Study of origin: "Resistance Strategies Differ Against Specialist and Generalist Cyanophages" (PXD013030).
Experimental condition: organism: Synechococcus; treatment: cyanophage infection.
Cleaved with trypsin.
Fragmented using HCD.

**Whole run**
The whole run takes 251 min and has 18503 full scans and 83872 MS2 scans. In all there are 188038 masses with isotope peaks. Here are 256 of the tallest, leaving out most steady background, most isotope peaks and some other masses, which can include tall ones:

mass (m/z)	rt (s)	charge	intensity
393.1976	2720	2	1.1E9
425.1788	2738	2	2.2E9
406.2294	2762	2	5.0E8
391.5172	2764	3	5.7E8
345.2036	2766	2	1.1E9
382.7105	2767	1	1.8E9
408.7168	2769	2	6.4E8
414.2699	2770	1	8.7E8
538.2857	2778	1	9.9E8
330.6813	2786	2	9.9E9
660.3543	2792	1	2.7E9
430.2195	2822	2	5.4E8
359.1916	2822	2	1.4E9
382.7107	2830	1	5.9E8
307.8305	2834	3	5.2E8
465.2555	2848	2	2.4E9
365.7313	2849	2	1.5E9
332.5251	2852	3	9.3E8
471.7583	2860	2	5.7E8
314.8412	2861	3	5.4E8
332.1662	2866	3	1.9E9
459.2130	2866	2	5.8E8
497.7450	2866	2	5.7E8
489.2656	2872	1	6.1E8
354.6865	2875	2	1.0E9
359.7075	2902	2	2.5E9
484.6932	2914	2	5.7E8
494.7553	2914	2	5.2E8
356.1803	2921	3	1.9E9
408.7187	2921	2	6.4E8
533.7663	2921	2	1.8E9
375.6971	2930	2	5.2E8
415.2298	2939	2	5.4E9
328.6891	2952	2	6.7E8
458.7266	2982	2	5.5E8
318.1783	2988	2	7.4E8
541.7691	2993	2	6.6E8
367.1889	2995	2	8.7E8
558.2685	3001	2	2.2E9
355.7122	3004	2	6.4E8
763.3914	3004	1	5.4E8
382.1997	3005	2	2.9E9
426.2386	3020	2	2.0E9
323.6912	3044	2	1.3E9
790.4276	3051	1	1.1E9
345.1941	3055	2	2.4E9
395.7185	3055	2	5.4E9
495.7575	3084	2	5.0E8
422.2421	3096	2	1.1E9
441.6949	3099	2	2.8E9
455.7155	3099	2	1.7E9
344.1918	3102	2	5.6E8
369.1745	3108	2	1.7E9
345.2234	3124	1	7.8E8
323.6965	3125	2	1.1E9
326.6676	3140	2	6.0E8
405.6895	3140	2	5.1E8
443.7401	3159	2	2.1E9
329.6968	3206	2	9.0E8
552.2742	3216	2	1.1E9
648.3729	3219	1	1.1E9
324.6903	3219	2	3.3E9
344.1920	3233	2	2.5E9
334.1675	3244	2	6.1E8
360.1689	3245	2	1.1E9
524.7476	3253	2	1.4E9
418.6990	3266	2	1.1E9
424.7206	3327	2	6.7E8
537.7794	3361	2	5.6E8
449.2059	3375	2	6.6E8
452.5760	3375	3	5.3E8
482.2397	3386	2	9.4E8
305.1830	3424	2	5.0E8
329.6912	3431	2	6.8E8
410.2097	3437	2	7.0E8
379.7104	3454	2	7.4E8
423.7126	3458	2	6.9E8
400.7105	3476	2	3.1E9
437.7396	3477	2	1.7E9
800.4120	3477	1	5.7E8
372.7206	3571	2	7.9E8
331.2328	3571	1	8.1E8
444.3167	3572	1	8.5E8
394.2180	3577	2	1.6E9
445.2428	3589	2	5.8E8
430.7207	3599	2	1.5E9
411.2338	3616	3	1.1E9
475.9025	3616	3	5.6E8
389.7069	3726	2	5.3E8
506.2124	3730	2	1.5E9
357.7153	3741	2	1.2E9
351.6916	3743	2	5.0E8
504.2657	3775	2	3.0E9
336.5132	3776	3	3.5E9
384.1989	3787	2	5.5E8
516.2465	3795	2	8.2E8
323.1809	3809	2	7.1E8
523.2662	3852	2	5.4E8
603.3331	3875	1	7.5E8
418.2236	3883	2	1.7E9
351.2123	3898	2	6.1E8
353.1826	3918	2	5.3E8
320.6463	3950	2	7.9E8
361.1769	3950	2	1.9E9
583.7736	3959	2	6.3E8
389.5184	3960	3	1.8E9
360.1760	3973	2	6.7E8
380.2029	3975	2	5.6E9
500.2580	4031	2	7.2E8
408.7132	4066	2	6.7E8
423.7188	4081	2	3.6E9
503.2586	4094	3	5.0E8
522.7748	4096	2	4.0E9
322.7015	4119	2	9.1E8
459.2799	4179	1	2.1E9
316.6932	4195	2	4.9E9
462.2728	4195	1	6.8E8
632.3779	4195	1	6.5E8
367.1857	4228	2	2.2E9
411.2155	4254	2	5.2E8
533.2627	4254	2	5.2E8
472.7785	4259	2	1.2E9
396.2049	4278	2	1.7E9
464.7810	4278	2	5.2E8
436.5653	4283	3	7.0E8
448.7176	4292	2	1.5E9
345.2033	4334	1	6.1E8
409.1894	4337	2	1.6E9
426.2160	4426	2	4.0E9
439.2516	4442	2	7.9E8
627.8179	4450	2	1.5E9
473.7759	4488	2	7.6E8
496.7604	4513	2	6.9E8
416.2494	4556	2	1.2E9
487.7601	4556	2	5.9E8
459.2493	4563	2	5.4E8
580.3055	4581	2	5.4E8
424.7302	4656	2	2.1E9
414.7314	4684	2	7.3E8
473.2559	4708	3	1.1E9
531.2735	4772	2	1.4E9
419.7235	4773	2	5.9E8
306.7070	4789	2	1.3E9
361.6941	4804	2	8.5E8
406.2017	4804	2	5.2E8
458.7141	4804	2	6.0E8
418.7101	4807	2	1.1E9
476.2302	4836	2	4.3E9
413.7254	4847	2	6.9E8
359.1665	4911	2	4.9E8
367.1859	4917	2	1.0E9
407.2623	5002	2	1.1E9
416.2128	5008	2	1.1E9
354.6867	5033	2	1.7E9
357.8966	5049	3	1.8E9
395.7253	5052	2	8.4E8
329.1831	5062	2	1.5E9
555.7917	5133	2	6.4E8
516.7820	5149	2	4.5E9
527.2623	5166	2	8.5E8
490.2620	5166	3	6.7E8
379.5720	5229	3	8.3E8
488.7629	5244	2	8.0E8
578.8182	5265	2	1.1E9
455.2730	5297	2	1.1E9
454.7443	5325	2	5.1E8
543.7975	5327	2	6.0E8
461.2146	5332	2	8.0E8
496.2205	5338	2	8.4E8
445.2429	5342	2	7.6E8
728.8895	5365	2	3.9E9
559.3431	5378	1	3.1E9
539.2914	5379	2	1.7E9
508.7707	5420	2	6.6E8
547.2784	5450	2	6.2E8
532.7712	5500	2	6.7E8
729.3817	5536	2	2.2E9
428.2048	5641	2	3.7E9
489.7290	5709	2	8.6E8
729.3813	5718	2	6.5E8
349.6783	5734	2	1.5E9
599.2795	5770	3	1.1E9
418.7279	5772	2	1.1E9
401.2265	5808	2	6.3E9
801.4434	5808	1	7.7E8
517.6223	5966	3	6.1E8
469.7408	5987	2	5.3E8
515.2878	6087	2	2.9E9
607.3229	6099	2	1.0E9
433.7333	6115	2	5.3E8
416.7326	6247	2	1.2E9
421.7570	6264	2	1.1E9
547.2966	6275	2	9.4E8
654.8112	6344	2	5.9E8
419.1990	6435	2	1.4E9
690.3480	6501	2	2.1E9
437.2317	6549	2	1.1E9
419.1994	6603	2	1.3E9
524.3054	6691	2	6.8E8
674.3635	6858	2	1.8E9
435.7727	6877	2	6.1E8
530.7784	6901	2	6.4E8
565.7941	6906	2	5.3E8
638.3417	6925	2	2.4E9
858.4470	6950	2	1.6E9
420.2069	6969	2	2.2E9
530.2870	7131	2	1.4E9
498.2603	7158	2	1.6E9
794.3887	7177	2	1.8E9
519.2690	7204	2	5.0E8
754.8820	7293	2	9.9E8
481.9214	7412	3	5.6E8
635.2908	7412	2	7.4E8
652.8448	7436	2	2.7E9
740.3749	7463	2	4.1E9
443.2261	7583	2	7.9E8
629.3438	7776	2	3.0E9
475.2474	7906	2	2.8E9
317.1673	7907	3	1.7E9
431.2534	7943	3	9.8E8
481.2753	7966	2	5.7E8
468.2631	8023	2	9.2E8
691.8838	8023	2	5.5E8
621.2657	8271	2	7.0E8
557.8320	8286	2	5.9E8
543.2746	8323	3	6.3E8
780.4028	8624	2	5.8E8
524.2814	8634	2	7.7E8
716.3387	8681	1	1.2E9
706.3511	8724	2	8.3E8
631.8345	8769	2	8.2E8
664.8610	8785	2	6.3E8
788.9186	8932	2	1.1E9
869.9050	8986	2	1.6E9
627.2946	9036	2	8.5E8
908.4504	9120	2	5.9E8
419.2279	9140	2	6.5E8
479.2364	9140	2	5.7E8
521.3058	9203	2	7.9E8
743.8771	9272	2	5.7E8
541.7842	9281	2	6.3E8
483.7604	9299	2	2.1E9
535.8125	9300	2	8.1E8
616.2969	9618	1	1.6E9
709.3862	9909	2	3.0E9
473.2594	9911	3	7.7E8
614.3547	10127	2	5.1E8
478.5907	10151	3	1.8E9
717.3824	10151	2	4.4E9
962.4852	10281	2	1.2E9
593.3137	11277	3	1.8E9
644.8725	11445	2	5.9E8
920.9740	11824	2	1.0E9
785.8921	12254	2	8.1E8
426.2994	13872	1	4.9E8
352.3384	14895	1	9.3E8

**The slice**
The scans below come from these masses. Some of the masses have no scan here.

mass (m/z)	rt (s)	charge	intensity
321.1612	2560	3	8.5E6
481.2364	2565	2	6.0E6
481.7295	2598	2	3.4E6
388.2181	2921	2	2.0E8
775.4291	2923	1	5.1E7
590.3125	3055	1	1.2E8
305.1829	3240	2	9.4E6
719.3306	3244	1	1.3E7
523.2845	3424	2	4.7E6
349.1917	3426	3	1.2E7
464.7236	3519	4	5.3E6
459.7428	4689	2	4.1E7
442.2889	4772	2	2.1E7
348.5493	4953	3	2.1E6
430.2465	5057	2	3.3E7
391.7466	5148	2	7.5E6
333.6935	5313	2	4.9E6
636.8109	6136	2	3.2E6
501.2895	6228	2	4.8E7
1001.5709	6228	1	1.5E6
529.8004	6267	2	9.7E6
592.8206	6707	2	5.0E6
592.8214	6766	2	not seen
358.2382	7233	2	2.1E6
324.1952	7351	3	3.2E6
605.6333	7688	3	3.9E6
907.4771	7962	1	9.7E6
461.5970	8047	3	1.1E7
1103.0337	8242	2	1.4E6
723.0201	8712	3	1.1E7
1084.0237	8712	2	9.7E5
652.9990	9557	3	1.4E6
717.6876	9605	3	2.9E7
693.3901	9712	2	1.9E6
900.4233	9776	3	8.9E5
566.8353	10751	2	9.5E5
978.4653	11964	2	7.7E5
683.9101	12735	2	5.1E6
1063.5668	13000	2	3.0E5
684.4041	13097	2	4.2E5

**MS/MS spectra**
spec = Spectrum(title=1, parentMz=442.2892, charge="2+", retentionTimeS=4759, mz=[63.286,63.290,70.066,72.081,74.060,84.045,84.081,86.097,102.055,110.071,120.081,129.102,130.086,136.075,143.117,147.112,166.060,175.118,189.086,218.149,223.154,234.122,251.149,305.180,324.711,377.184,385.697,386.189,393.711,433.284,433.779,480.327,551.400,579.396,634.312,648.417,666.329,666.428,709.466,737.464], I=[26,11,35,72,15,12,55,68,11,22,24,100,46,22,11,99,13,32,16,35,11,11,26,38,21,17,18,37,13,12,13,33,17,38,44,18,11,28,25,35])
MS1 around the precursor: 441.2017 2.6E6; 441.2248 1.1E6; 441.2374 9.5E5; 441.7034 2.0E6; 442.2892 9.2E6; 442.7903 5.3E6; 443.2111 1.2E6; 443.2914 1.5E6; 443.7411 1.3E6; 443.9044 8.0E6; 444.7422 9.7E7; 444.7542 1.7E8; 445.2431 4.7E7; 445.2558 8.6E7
Possible identities:
1) RIPIVSAK (prob. 99%)
Fragment annotation: 70.07 (immonium P), 72.08 (immonium V), 84.08 (immonium K-NH3), 86.10 (immonium L/I), 129.10 (y1-H2O), 130.09 (y1-NH3), 147.11 (y1), 218.15 (y2), 305.18 (y3), 324.71 (b6-H2O²⁺), 433.28 (p-H2O²⁺), 433.78 (p-NH3²⁺), 480.33 (b4), 551.40 (a5), 579.40 (b5), 648.42 (b6-H2O), 666.43 (b6), 709.47 (a7), 737.46 (b7)

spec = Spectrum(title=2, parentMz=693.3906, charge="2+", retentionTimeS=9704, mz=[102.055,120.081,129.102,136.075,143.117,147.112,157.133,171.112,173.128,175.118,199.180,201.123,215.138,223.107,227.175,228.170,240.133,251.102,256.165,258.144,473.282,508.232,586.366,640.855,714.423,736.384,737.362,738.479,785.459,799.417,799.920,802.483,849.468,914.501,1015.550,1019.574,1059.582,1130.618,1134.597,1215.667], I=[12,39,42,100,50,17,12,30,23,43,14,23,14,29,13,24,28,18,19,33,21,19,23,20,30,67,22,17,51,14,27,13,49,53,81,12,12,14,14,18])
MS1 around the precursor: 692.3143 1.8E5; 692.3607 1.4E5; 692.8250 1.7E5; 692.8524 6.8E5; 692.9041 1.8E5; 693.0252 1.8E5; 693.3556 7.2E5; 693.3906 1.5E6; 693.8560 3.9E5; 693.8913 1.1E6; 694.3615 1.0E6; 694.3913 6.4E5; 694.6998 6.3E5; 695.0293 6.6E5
Possible identities:
1) GISLTEAQLNAIR (prob. 99%)
Fragment annotation: 102.06 (immonium E), 143.12 (a2), 171.11 (b2), 175.12 (y1), 240.13 (b3-H2O), 258.14 (b3), 473.28 (y4), 586.37 (y5), 714.42 (y6), 785.46 (y7), 914.50 (y8), 1015.55 (y9), 1215.67 (y11)

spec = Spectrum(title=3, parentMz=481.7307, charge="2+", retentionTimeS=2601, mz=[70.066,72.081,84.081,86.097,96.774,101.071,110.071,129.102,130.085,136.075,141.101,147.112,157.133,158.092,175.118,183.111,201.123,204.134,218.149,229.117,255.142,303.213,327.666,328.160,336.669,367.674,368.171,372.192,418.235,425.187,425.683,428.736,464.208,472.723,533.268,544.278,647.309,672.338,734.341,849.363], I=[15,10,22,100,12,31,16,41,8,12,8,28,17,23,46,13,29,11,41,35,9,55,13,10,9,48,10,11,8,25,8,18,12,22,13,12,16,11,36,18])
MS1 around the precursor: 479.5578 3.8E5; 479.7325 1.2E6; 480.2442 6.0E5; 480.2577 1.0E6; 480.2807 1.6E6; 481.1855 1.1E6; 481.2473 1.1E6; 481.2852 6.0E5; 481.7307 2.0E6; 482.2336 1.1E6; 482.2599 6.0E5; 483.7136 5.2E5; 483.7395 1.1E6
Possible identities:
1) LDSNN(+0.98)DKR (prob. 98%)
Fragment annotation: 84.08 (immonium K-NH3), 86.10 (immonium L/I), 158.09 (y1-NH3), 175.12 (y1), 201.12 (a2), 229.12 (b2), 303.21 (y2), 367.67 (y6²⁺), 418.24 (y3), 425.19 (y7²⁺), 472.72 (p-H2O²⁺), 533.27 (y4), 647.31 (y5), 734.34 (y6), 849.36 (y7)

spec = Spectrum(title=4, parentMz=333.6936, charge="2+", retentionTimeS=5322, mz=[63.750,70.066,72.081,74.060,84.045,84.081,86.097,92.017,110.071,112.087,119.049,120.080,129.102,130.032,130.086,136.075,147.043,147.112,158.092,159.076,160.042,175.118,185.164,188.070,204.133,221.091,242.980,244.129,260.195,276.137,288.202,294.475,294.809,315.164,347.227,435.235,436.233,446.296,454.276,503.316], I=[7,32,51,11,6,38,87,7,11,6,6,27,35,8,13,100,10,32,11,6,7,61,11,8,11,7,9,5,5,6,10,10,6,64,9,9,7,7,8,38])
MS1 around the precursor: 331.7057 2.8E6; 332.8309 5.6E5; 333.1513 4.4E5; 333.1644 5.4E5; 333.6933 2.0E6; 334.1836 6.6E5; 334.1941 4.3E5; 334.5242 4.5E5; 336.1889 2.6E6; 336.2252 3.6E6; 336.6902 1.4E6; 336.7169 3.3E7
Possible identities: unassigned

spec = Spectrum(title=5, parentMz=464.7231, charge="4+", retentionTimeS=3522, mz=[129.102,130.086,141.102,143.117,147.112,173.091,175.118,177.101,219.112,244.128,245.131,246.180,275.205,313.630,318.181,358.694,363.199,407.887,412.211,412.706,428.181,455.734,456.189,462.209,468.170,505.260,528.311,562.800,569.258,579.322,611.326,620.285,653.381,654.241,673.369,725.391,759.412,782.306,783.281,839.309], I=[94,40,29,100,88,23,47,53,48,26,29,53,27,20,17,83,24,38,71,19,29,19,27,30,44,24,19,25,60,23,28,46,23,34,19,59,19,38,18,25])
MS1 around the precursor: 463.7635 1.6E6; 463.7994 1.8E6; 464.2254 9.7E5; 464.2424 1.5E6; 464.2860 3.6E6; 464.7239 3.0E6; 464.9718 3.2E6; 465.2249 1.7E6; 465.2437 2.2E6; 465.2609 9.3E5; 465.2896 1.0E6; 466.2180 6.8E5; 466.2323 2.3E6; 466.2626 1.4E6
Possible identities:
1) (+57.02)-IKDGDHAEVDVDDDKK (prob. 25%)
2) IK(+57.02)DGDHAEVDVDDDKK (prob. 5%)
3) IKDGDH(+57.02)AEVDVDDDKK (prob. 5%)
Positional isomers that this scan does not fully resolve.
Fragment annotation (best match): 129.10 (y1-H2O), 130.09 (y1-NH3), 141.10 (b2-H2O²⁺), 143.12 (a1), 147.11 (y1), 244.13 (y4-H2O²⁺), 275.21 (y2), 462.21 (b8²⁺), 505.26 (y4), 569.26 (b10²⁺), 620.29 (y5)

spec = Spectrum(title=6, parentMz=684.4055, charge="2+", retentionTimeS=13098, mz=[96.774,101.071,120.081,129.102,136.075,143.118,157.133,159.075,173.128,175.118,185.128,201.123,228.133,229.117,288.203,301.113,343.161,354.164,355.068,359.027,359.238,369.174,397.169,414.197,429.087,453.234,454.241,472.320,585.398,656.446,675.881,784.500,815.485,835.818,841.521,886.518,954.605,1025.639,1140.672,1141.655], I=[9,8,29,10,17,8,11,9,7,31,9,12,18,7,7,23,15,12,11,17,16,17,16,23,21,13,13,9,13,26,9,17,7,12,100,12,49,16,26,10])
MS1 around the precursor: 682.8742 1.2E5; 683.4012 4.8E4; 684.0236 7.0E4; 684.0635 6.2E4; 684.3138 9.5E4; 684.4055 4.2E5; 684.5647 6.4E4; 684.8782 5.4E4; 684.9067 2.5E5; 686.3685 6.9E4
Possible identities:
1) INN(+0.98)ALGQALLALR (prob. 80%)
2) IN(+0.98)NALGQALLALR (prob. 15%)
Positional isomers that this scan does not fully resolve.
Fragment annotation (best match): 101.07 (immonium Q), 157.13 (int(AL-CO)), 175.12 (y1), 185.13 (int(AL)), 228.13 (b2), 288.20 (y2), 301.11 (int(NN(+0.98)A)), 343.16 (b3), 359.24 (y3), 397.17 (b4-NH3), 414.20 (b4), 472.32 (y4), 585.40 (y5), 656.45 (y6), 675.88 (p-NH3²⁺), 784.50 (y7), 841.52 (y8), 954.61 (y9), 1025.64 (y10), 1140.67 (y11)

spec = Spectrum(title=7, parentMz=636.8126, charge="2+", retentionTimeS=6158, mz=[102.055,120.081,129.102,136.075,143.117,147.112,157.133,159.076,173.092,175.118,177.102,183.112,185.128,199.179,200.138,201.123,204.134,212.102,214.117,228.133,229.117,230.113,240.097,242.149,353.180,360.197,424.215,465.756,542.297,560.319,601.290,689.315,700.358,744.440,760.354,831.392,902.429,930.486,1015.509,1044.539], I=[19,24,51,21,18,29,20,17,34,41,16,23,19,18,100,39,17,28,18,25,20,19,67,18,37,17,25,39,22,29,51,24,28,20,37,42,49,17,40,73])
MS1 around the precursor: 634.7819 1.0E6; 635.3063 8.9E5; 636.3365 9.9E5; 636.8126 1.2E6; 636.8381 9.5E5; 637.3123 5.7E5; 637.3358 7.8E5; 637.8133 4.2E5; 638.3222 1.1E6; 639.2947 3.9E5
Possible identities:
1) E(+57.02)ALAAAEAEANR (prob. 50%)
2) (+57.02)-EALAAAEAEANR (prob. 10%)
Positional isomers that this scan does not fully resolve.
Fragment annotation (best match): 102.06 (immonium E), 159.08 (a1), 175.12 (y1), 214.12 (int(AAA)), 230.11 (a2), 240.10 (b2-H2O), 353.18 (b3-H2O), 360.20 (y3), 424.22 (b4-H2O), 689.32 (y6), 760.35 (y7), 831.39 (y8), 902.43 (y9), 1015.51 (y10)

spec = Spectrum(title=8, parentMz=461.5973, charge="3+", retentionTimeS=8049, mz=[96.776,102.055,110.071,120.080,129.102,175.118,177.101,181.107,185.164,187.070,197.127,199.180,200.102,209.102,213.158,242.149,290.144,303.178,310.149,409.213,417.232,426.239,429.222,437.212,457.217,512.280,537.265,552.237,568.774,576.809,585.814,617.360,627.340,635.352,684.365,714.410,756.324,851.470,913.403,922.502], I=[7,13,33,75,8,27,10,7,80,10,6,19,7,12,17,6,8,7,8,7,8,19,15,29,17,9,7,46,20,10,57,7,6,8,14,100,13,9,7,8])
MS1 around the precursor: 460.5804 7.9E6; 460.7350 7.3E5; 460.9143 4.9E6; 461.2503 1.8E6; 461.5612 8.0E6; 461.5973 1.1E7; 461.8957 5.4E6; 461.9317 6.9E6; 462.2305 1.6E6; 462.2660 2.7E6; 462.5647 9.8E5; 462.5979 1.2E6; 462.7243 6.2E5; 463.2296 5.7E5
Possible identities:
1) LVFTAHPTEIVR (prob. 99%)
Fragment annotation: 102.06 (immonium E), 110.07 (immonium H), 120.08 (immonium F), 175.12 (y1), 181.11 (int(AH-CO)), 185.16 (a2), 209.10 (int(AH)), 213.16 (b2), 310.15 (int(TAH)), 417.23 (y7-H2O²⁺), 426.24 (y7²⁺), 457.22 (int(FTAH)), 512.28 (y9²⁺), 576.81 (y10-H2O²⁺), 585.81 (y10²⁺), 617.36 (y5), 635.35 (y11²⁺), 714.41 (y6), 851.47 (y7), 922.50 (y8)
Probable co-eluting peptide: KAQLGEGFDFDR [z=3] - 290.14 (y2), 437.21 (y3), 552.24 (y4), 627.34 (b6), 684.37 (b7), 756.32 (y6)

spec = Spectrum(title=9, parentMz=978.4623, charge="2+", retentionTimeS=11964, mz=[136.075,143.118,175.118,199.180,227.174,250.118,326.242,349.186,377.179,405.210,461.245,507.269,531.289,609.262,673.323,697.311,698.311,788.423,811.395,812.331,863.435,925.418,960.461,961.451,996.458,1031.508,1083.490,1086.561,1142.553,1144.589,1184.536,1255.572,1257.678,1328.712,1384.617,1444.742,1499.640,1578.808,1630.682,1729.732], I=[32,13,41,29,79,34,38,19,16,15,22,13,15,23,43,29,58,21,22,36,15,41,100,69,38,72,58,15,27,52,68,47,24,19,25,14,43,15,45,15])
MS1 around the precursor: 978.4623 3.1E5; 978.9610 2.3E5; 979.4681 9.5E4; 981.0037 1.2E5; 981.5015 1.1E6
Possible identities:
1) LLVMDEATSALDYETER (prob. 99%)
Fragment annotation: 136.08 (immonium Y), 175.12 (y1), 199.18 (a2), 227.17 (b2), 326.24 (b3), 405.21 (y3), 697.31 (y5), 812.33 (y6), 925.42 (y7), 960.46 (b9), 996.46 (y8), 1031.51 (b10), 1083.49 (y9), 1144.59 (b11), 1184.54 (y10), 1255.57 (y11), 1384.62 (y12), 1499.64 (y13), 1630.68 (y14)

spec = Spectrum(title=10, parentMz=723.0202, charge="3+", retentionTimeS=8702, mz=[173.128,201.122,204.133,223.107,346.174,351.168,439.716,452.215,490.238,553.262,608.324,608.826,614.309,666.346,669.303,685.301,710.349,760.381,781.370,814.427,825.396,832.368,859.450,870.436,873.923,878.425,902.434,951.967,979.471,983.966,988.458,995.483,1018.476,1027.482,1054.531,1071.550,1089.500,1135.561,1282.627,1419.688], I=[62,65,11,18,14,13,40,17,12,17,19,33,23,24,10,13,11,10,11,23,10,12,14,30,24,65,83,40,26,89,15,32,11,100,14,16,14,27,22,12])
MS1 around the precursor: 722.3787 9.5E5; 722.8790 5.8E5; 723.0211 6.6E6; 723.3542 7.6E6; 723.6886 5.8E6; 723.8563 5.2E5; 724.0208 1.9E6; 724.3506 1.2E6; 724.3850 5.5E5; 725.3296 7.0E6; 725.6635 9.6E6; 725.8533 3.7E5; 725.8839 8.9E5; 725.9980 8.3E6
Possible identities:
1) ISYGGAQAHFGVTPDLTTM(+15.99)GK (prob. 99%)
Fragment annotation: 173.13 (a2), 201.12 (b2), 204.13 (y2), 346.17 (b3-H2O), 351.17 (y3), 439.72 (y8²⁺), 452.22 (y4), 490.24 (y9²⁺), 553.26 (y5), 666.35 (y6), 710.35 (y13²⁺), 781.37 (y7), 814.43 (y8-CH4SO), 870.44 (y18-CH4SO²⁺), 873.92 (y17²⁺), 878.43 (y8), 902.43 (y18²⁺), 951.97 (y19-CH4SO²⁺), 979.47 (y9), 983.97 (y19²⁺), 995.48 (y20-CH4SO²⁺), 1018.48 (y20-H2O²⁺), 1027.48 (y20²⁺), 1089.50 (b11), 1135.56 (y11), 1282.63 (y12), 1419.69 (y13)

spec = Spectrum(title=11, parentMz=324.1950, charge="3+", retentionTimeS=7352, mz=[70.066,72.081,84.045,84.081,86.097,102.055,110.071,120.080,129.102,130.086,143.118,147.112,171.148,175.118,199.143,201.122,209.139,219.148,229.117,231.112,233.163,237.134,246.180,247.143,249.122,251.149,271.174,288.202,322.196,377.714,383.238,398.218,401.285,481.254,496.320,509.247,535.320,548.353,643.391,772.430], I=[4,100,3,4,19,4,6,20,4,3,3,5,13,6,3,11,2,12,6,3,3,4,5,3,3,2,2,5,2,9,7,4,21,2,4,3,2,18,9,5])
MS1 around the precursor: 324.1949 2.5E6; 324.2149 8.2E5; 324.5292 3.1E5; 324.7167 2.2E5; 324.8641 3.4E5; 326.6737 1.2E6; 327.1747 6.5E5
Possible identities:
1) VVEFLHVK (prob. 99%)
Fragment annotation: 72.08 (immonium V), 84.05 (immonium E-H2O), 84.08 (immonium K-NH3), 86.10 (immonium L/I), 102.06 (immonium E), 110.07 (immonium H), 120.08 (immonium F), 129.10 (y1-H2O), 130.09 (y1-NH3), 147.11 (y1), 171.15 (a2), 199.14 (b2), 201.12 (int(VE-CO)), 209.14 (int(HV-CO)), 229.12 (int(VE)), 237.13 (int(HV)), 246.18 (y2), 251.15 (int(LH)), 322.20 (y5²⁺), 377.71 (y6-H2O²⁺), 383.24 (y3), 398.22 (int(FLH)), 496.32 (y4), 643.39 (y5), 772.43 (y6)

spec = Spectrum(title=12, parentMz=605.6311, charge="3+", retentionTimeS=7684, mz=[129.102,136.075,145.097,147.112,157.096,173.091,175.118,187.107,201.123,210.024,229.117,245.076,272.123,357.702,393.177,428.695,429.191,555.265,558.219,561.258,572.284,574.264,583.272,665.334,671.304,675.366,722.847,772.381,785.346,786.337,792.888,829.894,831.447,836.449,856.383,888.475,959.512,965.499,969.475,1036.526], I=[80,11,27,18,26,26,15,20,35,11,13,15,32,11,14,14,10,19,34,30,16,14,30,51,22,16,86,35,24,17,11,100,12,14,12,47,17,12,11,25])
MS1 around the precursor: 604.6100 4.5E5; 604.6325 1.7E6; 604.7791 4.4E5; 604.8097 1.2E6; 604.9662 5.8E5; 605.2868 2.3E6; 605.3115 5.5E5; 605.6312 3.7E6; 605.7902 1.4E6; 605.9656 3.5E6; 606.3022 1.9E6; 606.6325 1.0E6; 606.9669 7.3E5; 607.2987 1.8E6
Possible identities:
1) GVDVDSVQWDAQRPSR (prob. 90%)
Fragment annotation: 129.10 (a2), 157.10 (b2), 175.12 (y1), 187.11 (int(SV)), 272.12 (b3), 357.70 (y6²⁺), 572.28 (y9²⁺), 665.33 (y11²⁺), 722.85 (y12²⁺), 772.38 (y13²⁺), 829.89 (y14²⁺)

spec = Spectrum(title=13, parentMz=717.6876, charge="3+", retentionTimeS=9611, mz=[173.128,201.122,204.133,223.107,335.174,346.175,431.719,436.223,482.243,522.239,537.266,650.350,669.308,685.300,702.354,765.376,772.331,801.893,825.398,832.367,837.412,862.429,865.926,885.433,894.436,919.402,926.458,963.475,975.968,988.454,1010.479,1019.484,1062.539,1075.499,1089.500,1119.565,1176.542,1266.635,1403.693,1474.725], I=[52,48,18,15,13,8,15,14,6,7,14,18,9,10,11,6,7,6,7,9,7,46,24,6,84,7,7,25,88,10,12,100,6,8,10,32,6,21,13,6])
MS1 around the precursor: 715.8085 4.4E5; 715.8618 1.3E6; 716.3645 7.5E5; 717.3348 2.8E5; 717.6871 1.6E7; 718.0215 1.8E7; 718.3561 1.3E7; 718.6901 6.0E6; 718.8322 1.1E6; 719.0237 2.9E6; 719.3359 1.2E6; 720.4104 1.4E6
Against scan 10, the neutral mass is about 16.00 Da lighter. The peaks in common include that scan's b2, b11 and y2. Moved by the same mass: scan 10's y3 to 335.17, y4 to 436.22, y5 to 537.27, y6 to 650.35, y7 to 765.38.
Possible identities:
1) ISYGGAQAHFGVTPDLTTMGK (prob. 99%)
Fragment annotation: 173.13 (a2), 201.12 (b2), 204.13 (y2), 335.17 (y3), 346.18 (b3-H2O), 431.72 (y8²⁺), 436.22 (y4), 482.24 (y9²⁺), 537.27 (y5), 650.35 (y6), 702.35 (y13²⁺), 765.38 (y7), 801.89 (y15²⁺), 837.41 (y16²⁺), 862.43 (y8), 865.93 (y17²⁺), 894.44 (y18²⁺), 963.48 (y9), 975.97 (y19²⁺), 1010.48 (y20-H2O²⁺), 1019.48 (y20²⁺), 1062.54 (y10), 1089.50 (b11), 1119.57 (y11), 1266.64 (y12), 1403.69 (y13), 1474.73 (y14)

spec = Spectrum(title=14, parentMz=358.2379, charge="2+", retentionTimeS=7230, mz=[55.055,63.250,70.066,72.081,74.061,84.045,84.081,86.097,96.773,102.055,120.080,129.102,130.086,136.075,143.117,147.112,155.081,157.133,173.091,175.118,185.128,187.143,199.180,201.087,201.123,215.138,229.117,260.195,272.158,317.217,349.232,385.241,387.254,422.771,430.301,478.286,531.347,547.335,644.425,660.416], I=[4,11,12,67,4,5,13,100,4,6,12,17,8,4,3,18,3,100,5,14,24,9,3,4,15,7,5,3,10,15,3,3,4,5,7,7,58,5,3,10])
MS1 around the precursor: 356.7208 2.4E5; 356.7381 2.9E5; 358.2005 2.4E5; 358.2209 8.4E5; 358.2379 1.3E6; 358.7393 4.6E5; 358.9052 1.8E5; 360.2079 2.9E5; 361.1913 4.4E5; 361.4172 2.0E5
Possible identities:
1) AITLGLK (prob. 99%)
Fragment annotation: 74.06 (immonium T), 84.08 (immonium K-NH3), 86.10 (immonium L/I), 129.10 (y1-H2O), 130.09 (y1-NH3), 147.11 (y1), 157.13 (a2), 185.13 (b2), 187.14 (int(IT-CO)), 215.14 (int(IT)), 260.20 (y2), 272.16 (int(TLG)), 317.22 (y3), 349.23 (p-H2O²⁺), 385.24 (int(ITLG)), 430.30 (y4), 531.35 (y5), 644.43 (y6)

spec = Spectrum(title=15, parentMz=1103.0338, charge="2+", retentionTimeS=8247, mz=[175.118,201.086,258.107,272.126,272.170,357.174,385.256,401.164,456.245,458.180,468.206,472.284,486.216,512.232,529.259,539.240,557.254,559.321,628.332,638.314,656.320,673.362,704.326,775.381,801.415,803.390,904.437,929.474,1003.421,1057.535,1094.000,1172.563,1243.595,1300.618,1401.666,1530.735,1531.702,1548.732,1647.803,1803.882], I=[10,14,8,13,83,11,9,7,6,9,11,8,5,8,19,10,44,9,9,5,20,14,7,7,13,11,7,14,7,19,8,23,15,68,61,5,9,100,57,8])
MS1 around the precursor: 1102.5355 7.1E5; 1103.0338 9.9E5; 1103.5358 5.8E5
Possible identities: no peptide assigned

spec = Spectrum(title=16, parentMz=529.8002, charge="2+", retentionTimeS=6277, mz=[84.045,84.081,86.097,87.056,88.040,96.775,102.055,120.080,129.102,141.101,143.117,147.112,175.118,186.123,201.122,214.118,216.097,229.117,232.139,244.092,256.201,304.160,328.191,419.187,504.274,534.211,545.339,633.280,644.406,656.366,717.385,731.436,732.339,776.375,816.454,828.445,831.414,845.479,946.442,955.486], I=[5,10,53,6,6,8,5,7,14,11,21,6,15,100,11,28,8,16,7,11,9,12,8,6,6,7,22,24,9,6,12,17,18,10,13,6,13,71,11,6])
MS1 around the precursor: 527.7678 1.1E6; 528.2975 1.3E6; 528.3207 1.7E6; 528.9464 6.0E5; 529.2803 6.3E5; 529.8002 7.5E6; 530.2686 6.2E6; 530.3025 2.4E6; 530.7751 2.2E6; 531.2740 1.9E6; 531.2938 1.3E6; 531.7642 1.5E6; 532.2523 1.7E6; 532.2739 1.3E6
Possible identities:
1) (+57.02)-GVNSVTLVGR (prob. 60%)
Fragment annotation: 86.10 (immonium L/I), 87.06 (a1), 175.12 (y1), 186.12 (a2), 201.12 (int(VT)), 214.12 (b2), 232.14 (y2), 545.34 (y5), 644.41 (y6), 731.44 (y7), 828.45 (y8-NH3), 845.48 (y8)

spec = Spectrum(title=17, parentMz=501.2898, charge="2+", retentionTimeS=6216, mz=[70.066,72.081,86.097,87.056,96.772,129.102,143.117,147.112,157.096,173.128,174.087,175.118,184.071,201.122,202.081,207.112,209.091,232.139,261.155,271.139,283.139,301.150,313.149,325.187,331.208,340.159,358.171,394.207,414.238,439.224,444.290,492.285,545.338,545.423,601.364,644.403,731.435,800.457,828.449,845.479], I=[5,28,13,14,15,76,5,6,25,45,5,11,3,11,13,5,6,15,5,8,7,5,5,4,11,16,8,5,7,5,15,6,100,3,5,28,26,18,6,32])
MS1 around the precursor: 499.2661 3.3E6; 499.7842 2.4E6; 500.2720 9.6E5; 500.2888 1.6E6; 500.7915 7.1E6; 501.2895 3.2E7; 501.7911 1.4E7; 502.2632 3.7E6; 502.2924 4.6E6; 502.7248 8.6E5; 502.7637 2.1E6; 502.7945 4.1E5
Possible identities:
1) GVNSVTLVGR (prob. 99%)
Fragment annotation: 72.08 (immonium V), 86.10 (immonium L/I), 87.06 (immonium N), 129.10 (a2), 157.10 (b2), 173.13 (int(VT-CO)), 174.09 (int(NS-CO)), 175.12 (y1), 184.07 (int(NS-H2O)), 201.12 (int(VT)), 202.08 (int(NS)), 232.14 (y2), 271.14 (b3), 283.14 (int(VNS-H2O)), 301.15 (int(VNS)), 331.21 (y3), 340.16 (b4-H2O), 358.17 (b4), 414.24 (y8-H2O²⁺), 439.22 (b5-H2O), 444.29 (y4), 492.29 (p-H2O²⁺), 545.34 (y5), 644.40 (y6), 731.44 (y7), 828.45 (y8-NH3), 845.48 (y8)

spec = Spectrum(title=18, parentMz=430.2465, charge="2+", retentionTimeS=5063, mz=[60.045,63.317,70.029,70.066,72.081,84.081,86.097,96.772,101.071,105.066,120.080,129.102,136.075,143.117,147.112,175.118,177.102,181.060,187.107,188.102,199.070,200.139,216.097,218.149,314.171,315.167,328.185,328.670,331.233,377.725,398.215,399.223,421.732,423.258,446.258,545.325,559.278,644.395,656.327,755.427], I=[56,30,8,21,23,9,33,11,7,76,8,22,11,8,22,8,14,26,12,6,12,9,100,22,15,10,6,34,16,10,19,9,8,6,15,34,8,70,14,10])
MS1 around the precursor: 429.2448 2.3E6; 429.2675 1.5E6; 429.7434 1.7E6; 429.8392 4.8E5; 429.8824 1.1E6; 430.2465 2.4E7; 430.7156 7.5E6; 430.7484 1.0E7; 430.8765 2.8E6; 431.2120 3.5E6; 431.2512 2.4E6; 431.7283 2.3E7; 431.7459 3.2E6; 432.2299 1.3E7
Possible identities:
1) SQVVDLAK (prob. 99%)
Fragment annotation: 60.05 (a1), 72.08 (immonium V), 84.08 (immonium K-NH3), 86.10 (immonium L/I), 101.07 (immonium Q), 129.10 (y1-H2O), 147.11 (y1), 188.10 (a2), 199.07 (b2-NH3), 200.14 (y2-H2O), 216.10 (b2), 218.15 (y2), 314.17 (int(VVD)), 315.17 (b3), 328.19 (int(VDL)), 331.23 (y3), 377.73 (y7-H2O²⁺), 399.22 (int(VDLA)), 421.73 (p-NH3²⁺), 446.26 (y4), 545.33 (y5), 644.40 (y6), 755.43 (y7-NH3)

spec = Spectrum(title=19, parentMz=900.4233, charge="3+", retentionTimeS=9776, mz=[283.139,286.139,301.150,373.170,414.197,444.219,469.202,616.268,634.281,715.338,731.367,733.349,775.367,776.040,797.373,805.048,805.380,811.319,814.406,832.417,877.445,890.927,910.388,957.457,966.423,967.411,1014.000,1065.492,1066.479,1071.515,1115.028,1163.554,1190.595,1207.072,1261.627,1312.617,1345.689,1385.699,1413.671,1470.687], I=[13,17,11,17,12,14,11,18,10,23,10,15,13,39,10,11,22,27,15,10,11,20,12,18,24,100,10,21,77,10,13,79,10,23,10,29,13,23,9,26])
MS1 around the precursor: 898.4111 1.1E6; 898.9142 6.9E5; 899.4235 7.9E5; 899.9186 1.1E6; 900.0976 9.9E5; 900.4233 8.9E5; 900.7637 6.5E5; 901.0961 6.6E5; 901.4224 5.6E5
Possible identities:
1) ADVSPSDLC(+57.02)GVQAHATGTSLGDLAEAR via the M+1 peak (prob. 90%)
Fragment annotation: 286.14 (b3), 373.17 (b4), 731.37 (y7), 805.05 (y24³⁺), 805.38 (y24³⁺ M+1), 877.45 (y18²⁺), 957.46 (y19²⁺), 1014.00 (y20²⁺), 1071.52 (y21²⁺), 1115.03 (y22²⁺), 1163.55 (y23²⁺), 1190.60 (y12), 1207.07 (y24²⁺), 1261.63 (y13)

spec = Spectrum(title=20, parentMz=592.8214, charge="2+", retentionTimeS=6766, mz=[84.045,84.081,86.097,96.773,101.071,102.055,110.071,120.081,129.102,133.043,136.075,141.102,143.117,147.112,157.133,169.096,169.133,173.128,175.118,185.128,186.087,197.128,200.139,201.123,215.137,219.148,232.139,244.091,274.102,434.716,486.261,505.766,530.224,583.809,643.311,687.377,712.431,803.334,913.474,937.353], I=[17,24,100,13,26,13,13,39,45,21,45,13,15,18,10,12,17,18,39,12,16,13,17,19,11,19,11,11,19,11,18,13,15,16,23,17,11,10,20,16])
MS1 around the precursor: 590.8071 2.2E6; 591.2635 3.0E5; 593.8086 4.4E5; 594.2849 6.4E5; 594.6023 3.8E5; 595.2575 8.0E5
Possible identities:
1) QQQLQVLDGR (prob. 90%)
Fragment annotation: 84.05 (immonium Q-NH3), 86.10 (immonium L/I), 101.07 (a1), 175.12 (y1), 232.14 (y2), 583.81 (p-H2O²⁺), 687.38 (y6)

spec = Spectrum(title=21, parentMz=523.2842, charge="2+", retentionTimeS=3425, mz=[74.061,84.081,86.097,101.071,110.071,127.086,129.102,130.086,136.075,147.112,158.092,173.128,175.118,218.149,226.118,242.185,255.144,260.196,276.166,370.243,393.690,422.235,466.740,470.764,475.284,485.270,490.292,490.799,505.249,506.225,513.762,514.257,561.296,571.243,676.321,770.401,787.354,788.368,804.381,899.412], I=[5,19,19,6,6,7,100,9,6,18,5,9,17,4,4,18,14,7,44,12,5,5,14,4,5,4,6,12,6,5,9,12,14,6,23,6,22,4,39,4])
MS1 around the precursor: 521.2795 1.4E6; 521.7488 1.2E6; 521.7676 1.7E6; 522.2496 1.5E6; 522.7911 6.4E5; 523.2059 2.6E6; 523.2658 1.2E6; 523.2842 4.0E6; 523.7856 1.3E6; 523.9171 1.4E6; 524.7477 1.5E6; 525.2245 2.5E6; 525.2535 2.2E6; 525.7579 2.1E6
Possible identities:
1) LKQN(+0.98)GLDTR (prob. 99%)
Fragment annotation: 74.06 (immonium T), 84.08 (immonium K-NH3), 86.10 (immonium L/I), 101.07 (immonium Q), 158.09 (y1-NH3), 175.12 (y1), 242.19 (b2), 276.17 (y2), 370.24 (b3), 393.69 (y7-H2O²⁺), 466.74 (y8²⁺), 485.27 (b4), 561.30 (y5), 676.32 (y6), 770.40 (b7), 787.35 (y7-NH3), 804.38 (y7)

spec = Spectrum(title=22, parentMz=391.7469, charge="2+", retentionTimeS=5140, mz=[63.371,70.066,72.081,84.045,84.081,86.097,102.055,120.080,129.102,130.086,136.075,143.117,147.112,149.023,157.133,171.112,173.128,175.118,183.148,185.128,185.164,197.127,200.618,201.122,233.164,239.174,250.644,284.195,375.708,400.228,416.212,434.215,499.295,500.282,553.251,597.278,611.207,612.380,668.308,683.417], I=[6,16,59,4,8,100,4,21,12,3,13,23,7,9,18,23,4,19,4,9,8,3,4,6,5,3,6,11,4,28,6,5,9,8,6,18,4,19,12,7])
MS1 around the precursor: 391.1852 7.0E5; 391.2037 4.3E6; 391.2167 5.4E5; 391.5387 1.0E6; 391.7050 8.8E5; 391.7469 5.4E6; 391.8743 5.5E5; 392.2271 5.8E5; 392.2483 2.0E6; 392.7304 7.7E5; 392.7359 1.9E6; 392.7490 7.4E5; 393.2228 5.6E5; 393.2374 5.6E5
Possible identities:
1) VALVPQR (prob. 99%)
Fragment annotation: 70.07 (immonium P), 72.08 (immonium V), 84.05 (immonium Q-NH3), 86.10 (immonium L/I), 143.12 (a2), 157.13 (int(AL-CO)), 171.11 (b2), 175.12 (y1), 185.13 (int(AL)), 197.13 (int(VP)), 284.20 (b3), 400.23 (y3), 499.30 (y4), 612.38 (y5), 683.42 (y6)

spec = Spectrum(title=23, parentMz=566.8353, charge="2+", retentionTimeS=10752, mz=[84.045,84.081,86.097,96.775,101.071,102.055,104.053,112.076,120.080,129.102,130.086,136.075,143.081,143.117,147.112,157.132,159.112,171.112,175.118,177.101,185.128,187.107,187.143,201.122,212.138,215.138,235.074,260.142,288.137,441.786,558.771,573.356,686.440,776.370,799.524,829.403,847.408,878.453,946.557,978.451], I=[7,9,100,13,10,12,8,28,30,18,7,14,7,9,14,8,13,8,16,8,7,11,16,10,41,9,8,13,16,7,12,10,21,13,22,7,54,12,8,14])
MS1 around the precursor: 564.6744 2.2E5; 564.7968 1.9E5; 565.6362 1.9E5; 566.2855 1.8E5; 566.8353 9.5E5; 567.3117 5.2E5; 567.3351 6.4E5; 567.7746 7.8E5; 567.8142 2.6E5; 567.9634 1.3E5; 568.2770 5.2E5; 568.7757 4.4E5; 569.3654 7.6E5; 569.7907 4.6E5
Possible identities:
1) VSM(+15.99)ILELALK (prob. 99%)
Fragment annotation: 84.05 (immonium E-H2O), 84.08 (immonium K-NH3), 86.10 (immonium L/I), 102.06 (immonium E), 104.05 (immonium M), 129.10 (y1-H2O), 130.09 (y1-NH3), 147.11 (y1), 159.11 (a2), 187.11 (b2), 573.36 (y5), 686.44 (y6), 799.52 (y7), 946.56 (y8)

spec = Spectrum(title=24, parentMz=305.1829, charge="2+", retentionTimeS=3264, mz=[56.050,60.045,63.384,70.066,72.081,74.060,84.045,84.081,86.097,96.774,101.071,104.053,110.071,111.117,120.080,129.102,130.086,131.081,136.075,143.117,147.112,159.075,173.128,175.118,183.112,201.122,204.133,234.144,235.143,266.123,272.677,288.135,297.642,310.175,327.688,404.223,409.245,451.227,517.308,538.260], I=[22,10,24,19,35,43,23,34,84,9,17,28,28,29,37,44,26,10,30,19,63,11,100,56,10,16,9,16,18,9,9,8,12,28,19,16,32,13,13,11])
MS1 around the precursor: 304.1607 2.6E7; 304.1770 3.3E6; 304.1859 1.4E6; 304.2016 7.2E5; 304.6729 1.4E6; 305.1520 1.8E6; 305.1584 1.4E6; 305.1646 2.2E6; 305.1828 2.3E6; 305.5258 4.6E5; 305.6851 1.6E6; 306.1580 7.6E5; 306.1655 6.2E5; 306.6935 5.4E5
Possible identities: no confident match

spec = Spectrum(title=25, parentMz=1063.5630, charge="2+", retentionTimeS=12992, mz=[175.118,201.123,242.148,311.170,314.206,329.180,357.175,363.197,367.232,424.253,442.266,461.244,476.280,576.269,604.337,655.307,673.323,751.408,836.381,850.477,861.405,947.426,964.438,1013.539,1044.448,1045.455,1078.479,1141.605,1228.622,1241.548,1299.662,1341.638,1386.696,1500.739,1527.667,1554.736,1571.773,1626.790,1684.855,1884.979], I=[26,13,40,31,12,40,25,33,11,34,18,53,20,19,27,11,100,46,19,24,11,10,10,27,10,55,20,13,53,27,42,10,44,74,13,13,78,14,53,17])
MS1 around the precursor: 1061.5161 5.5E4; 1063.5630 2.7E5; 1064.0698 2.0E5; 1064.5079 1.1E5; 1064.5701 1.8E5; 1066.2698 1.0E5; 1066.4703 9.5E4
Possible identities:
1) LQSILANSASQYVFQLSTR (prob. 99%)
Fragment annotation: 175.12 (y1), 201.12 (int(SI)), 242.15 (b2), 311.17 (b3-H2O), 314.21 (int(SIL)), 329.18 (b3), 363.20 (y3), 424.25 (b4-H2O), 442.27 (b4), 476.28 (y4), 604.34 (y5), 751.41 (y6), 850.48 (y7), 1013.54 (y8), 1141.61 (y9), 1228.62 (y10), 1299.66 (y11), 1386.70 (y12), 1500.74 (y13), 1554.74 (y14-NH3), 1571.77 (y14), 1684.86 (y15), 1884.98 (y17)

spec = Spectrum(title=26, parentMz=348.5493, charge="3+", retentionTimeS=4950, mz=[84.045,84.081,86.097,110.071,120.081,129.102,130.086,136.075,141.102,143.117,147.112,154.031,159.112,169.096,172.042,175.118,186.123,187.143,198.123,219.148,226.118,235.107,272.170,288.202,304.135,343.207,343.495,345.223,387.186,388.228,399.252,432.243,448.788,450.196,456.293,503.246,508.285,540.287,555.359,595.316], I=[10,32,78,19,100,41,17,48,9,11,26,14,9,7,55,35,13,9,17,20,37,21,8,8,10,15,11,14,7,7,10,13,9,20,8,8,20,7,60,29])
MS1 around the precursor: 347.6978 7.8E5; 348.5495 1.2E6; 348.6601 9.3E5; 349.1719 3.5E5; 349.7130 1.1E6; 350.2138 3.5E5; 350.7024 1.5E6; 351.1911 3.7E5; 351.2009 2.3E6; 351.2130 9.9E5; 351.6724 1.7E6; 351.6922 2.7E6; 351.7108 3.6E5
Possible identities:
1) FVGK(+57.02)PLVAR (prob. 70%)
Fragment annotation: 86.10 (immonium L/I), 120.08 (immonium F), 175.12 (y1), 219.15 (a2), 345.22 (y3), 399.25 (y7²⁺), 448.79 (y8²⁺), 555.36 (y5)

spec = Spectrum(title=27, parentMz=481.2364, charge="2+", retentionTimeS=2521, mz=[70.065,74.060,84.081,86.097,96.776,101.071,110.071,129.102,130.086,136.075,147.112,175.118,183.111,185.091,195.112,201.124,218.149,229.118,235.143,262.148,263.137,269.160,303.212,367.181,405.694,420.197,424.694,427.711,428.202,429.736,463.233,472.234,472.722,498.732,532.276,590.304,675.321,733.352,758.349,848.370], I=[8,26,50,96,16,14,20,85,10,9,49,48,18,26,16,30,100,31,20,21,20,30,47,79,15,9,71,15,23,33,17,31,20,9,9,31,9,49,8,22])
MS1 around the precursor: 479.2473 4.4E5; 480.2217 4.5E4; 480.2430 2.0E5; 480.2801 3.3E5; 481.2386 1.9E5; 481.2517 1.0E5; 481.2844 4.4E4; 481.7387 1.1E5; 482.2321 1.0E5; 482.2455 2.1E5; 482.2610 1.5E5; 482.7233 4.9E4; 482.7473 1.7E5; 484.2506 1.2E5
Compared with scan 3, this peptide measures about 0.99 Da lighter. The peaks in common include that scan's b2, y1 and y2. Moved by the same mass, divided by the ion's charge: scan 3's y4 to 532.28, y6 to 733.35, y6²⁺ to 367.18, y7 to 848.37, y7²⁺ to 424.69.
Possible identities:
1) LDSNNDKR (prob. 98%)
Fragment annotation: 84.08 (immonium K-NH3), 86.10 (immonium L/I), 175.12 (y1), 201.12 (a2), 229.12 (b2), 303.21 (y2), 367.18 (y6²⁺), 424.69 (y7²⁺), 472.23 (p-H2O²⁺), 472.72 (p-NH3²⁺), 532.28 (y4), 733.35 (y6), 848.37 (y7)

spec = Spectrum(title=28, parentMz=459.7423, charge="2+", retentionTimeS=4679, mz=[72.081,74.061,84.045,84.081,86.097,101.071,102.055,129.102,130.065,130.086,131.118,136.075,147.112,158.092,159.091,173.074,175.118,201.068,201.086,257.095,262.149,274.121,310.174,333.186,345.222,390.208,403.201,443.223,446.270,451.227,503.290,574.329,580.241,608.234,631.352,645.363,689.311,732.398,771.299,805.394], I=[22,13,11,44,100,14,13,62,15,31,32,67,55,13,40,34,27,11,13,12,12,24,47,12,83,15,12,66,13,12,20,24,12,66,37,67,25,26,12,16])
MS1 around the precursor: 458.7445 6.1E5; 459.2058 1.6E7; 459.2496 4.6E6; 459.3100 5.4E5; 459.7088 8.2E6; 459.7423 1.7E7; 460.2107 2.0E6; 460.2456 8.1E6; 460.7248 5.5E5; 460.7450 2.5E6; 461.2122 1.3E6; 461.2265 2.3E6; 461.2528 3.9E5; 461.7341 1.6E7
Possible identities:
1) LC(+57.02)AQLASR (prob. 99%)
Fragment annotation: 84.05 (immonium Q-NH3), 86.10 (immonium L/I), 101.07 (immonium Q), 158.09 (y1-NH3), 175.12 (y1), 262.15 (y2), 274.12 (b2), 333.19 (y3), 403.20 (y7²⁺), 446.27 (y4), 451.23 (p-NH3²⁺), 574.33 (y5), 645.36 (y6), 805.39 (y7)

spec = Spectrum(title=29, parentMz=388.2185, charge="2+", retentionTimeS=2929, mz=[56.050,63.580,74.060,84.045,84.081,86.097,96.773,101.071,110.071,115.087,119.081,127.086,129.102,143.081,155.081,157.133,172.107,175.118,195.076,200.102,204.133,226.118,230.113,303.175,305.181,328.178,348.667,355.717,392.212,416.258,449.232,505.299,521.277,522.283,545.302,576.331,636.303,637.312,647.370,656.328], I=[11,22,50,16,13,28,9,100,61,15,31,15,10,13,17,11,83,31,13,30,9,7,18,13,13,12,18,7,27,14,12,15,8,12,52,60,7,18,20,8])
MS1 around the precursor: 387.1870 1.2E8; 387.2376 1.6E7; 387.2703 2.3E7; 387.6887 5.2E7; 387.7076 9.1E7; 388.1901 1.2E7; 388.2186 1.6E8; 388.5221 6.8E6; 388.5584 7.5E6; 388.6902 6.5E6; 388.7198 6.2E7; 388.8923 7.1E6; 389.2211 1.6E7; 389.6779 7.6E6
Possible identities:
1) (+57.02)-AAAISTGK (prob. 85%)
Fragment annotation: 74.06 (immonium T), 84.08 (immonium K-NH3), 86.10 (immonium L/I), 101.07 (a1), 115.09 (int(AA-CO)), 129.10 (y1-H2O), 143.08 (int(AA)), 172.11 (a2), 200.10 (b2), 204.13 (y2), 305.18 (y3), 392.21 (y4), 505.30 (y5), 576.33 (y6), 647.37 (y7)

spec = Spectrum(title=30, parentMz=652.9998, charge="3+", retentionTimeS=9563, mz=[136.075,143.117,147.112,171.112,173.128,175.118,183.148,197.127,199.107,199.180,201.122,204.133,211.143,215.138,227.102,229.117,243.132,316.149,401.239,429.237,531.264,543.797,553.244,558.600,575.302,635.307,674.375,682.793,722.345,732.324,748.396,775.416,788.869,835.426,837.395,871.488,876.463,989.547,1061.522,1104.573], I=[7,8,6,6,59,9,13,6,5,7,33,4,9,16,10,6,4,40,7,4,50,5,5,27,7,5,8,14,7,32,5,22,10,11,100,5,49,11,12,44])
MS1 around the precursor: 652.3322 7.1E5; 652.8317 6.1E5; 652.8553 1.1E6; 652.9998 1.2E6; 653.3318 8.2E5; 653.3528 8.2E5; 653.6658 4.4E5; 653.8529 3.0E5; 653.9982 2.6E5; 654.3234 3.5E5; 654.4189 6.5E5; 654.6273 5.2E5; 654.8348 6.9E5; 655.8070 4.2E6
Possible identities:
1) GLIPIVC(+57.02)VGESDEQRER (prob. 90%)
Fragment annotation: 143.12 (a2), 171.11 (b2), 175.12 (y1), 553.24 (y9²⁺), 558.60 (y14³⁺), 682.79 (y11²⁺), 732.32 (y12²⁺), 788.87 (y13²⁺), 837.40 (y14²⁺)

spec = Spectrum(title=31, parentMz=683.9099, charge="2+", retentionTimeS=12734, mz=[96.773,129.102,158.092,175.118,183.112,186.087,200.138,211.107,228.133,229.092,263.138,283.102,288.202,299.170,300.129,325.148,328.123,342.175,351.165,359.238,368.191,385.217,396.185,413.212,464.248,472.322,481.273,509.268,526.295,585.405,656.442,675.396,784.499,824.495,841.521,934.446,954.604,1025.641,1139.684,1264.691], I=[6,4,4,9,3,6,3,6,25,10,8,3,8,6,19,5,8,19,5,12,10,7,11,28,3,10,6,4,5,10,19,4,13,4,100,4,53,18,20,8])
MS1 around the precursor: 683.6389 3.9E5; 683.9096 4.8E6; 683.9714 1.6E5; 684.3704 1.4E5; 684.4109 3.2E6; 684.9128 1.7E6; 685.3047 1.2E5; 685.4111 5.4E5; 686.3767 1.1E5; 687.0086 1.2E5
Possible identities:
1) INNALGQALLALR (prob. 99%)
Fragment annotation: 158.09 (y1-NH3), 175.12 (y1), 186.09 (int(NA)), 200.14 (a2), 211.11 (b2-NH3), 228.13 (b2), 229.09 (int(NN)), 288.20 (y2), 299.17 (int(NAL)), 300.13 (int(NNA)), 325.15 (b3-NH3), 342.18 (b3), 359.24 (y3), 385.22 (a4), 396.19 (b4-NH3), 413.21 (b4), 472.32 (y4), 509.27 (b5-NH3), 526.30 (b5), 585.41 (y5), 656.44 (y6), 675.40 (p-NH3²⁺), 784.50 (y7), 824.50 (y8-NH3), 841.52 (y8), 954.60 (y9), 1025.64 (y10), 1139.68 (y11)

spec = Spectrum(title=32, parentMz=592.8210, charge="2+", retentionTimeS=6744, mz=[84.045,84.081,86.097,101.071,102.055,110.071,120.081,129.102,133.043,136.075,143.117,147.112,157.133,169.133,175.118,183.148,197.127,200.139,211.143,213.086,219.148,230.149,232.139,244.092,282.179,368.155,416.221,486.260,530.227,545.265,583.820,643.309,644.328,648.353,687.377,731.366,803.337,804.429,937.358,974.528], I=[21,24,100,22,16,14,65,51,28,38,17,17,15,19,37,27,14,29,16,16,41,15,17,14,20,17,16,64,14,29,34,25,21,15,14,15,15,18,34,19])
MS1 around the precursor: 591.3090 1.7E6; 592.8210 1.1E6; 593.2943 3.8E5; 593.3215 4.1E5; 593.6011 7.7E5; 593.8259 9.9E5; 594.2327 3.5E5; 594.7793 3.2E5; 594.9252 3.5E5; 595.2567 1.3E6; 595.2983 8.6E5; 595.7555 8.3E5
Same precursor as scan 20 and at about the same time. The peaks in common include scan 20's y1, y2 and y6.
Possible identities:
1) QQQLQVLDGR (prob. 90%)
Fragment annotation: 84.05 (immonium Q-NH3), 86.10 (immonium L/I), 101.07 (a1), 175.12 (y1), 232.14 (y2), 368.16 (b3-NH3), 583.82 (p-H2O²⁺), 687.38 (y6)

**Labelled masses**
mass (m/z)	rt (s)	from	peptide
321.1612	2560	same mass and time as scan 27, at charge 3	LDSNNDKR
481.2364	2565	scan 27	LDSNNDKR
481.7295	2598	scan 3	LDSNN(+0.98)DKR
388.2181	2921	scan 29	(+57.02)-AAAISTGK
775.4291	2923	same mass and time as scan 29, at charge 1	(+57.02)-AAAISTGK
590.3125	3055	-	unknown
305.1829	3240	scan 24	unknown
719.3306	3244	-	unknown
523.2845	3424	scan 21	LKQN(+0.98)GLDTR
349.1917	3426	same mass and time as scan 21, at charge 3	LKQN(+0.98)GLDTR
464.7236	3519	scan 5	(+57.02)-IKDGDHAEVDVDDDKK (only a guess)
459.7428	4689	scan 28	LC(+57.02)AQLASR
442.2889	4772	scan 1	RIPIVSAK
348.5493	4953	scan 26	FVGK(+57.02)PLVAR (uncertain)
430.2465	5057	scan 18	SQVVDLAK
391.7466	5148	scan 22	VALVPQR
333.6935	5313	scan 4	unknown
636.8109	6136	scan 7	E(+57.02)ALAAAEAEANR (only a guess)
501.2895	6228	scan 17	GVNSVTLVGR
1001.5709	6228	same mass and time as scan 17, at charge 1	GVNSVTLVGR
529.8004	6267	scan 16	(+57.02)-GVNSVTLVGR (uncertain)
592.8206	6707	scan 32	QQQLQVLDGR
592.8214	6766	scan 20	QQQLQVLDGR
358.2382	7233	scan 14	AITLGLK
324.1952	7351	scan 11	VVEFLHVK
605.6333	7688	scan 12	GVDVDSVQWDAQRPSR
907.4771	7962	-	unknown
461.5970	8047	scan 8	LVFTAHPTEIVR
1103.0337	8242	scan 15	unknown
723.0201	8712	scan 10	ISYGGAQAHFGVTPDLTTM(+15.99)GK
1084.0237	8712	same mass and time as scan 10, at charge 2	ISYGGAQAHFGVTPDLTTM(+15.99)GK
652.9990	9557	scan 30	GLIPIVC(+57.02)VGESDEQRER
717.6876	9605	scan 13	ISYGGAQAHFGVTPDLTTMGK
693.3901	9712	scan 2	GISLTEAQLNAIR
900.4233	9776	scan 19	ADVSPSDLC(+57.02)GVQAHATGTSLGDLAEAR via the M+1 peak
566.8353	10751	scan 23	VSM(+15.99)ILELALK
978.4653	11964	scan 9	LLVMDEATSALDYETER
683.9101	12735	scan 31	INNALGQALLALR
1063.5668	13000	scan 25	LQSILANSASQYVFQLSTR
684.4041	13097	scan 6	INN(+0.98)ALGQALLALR (site uncertain)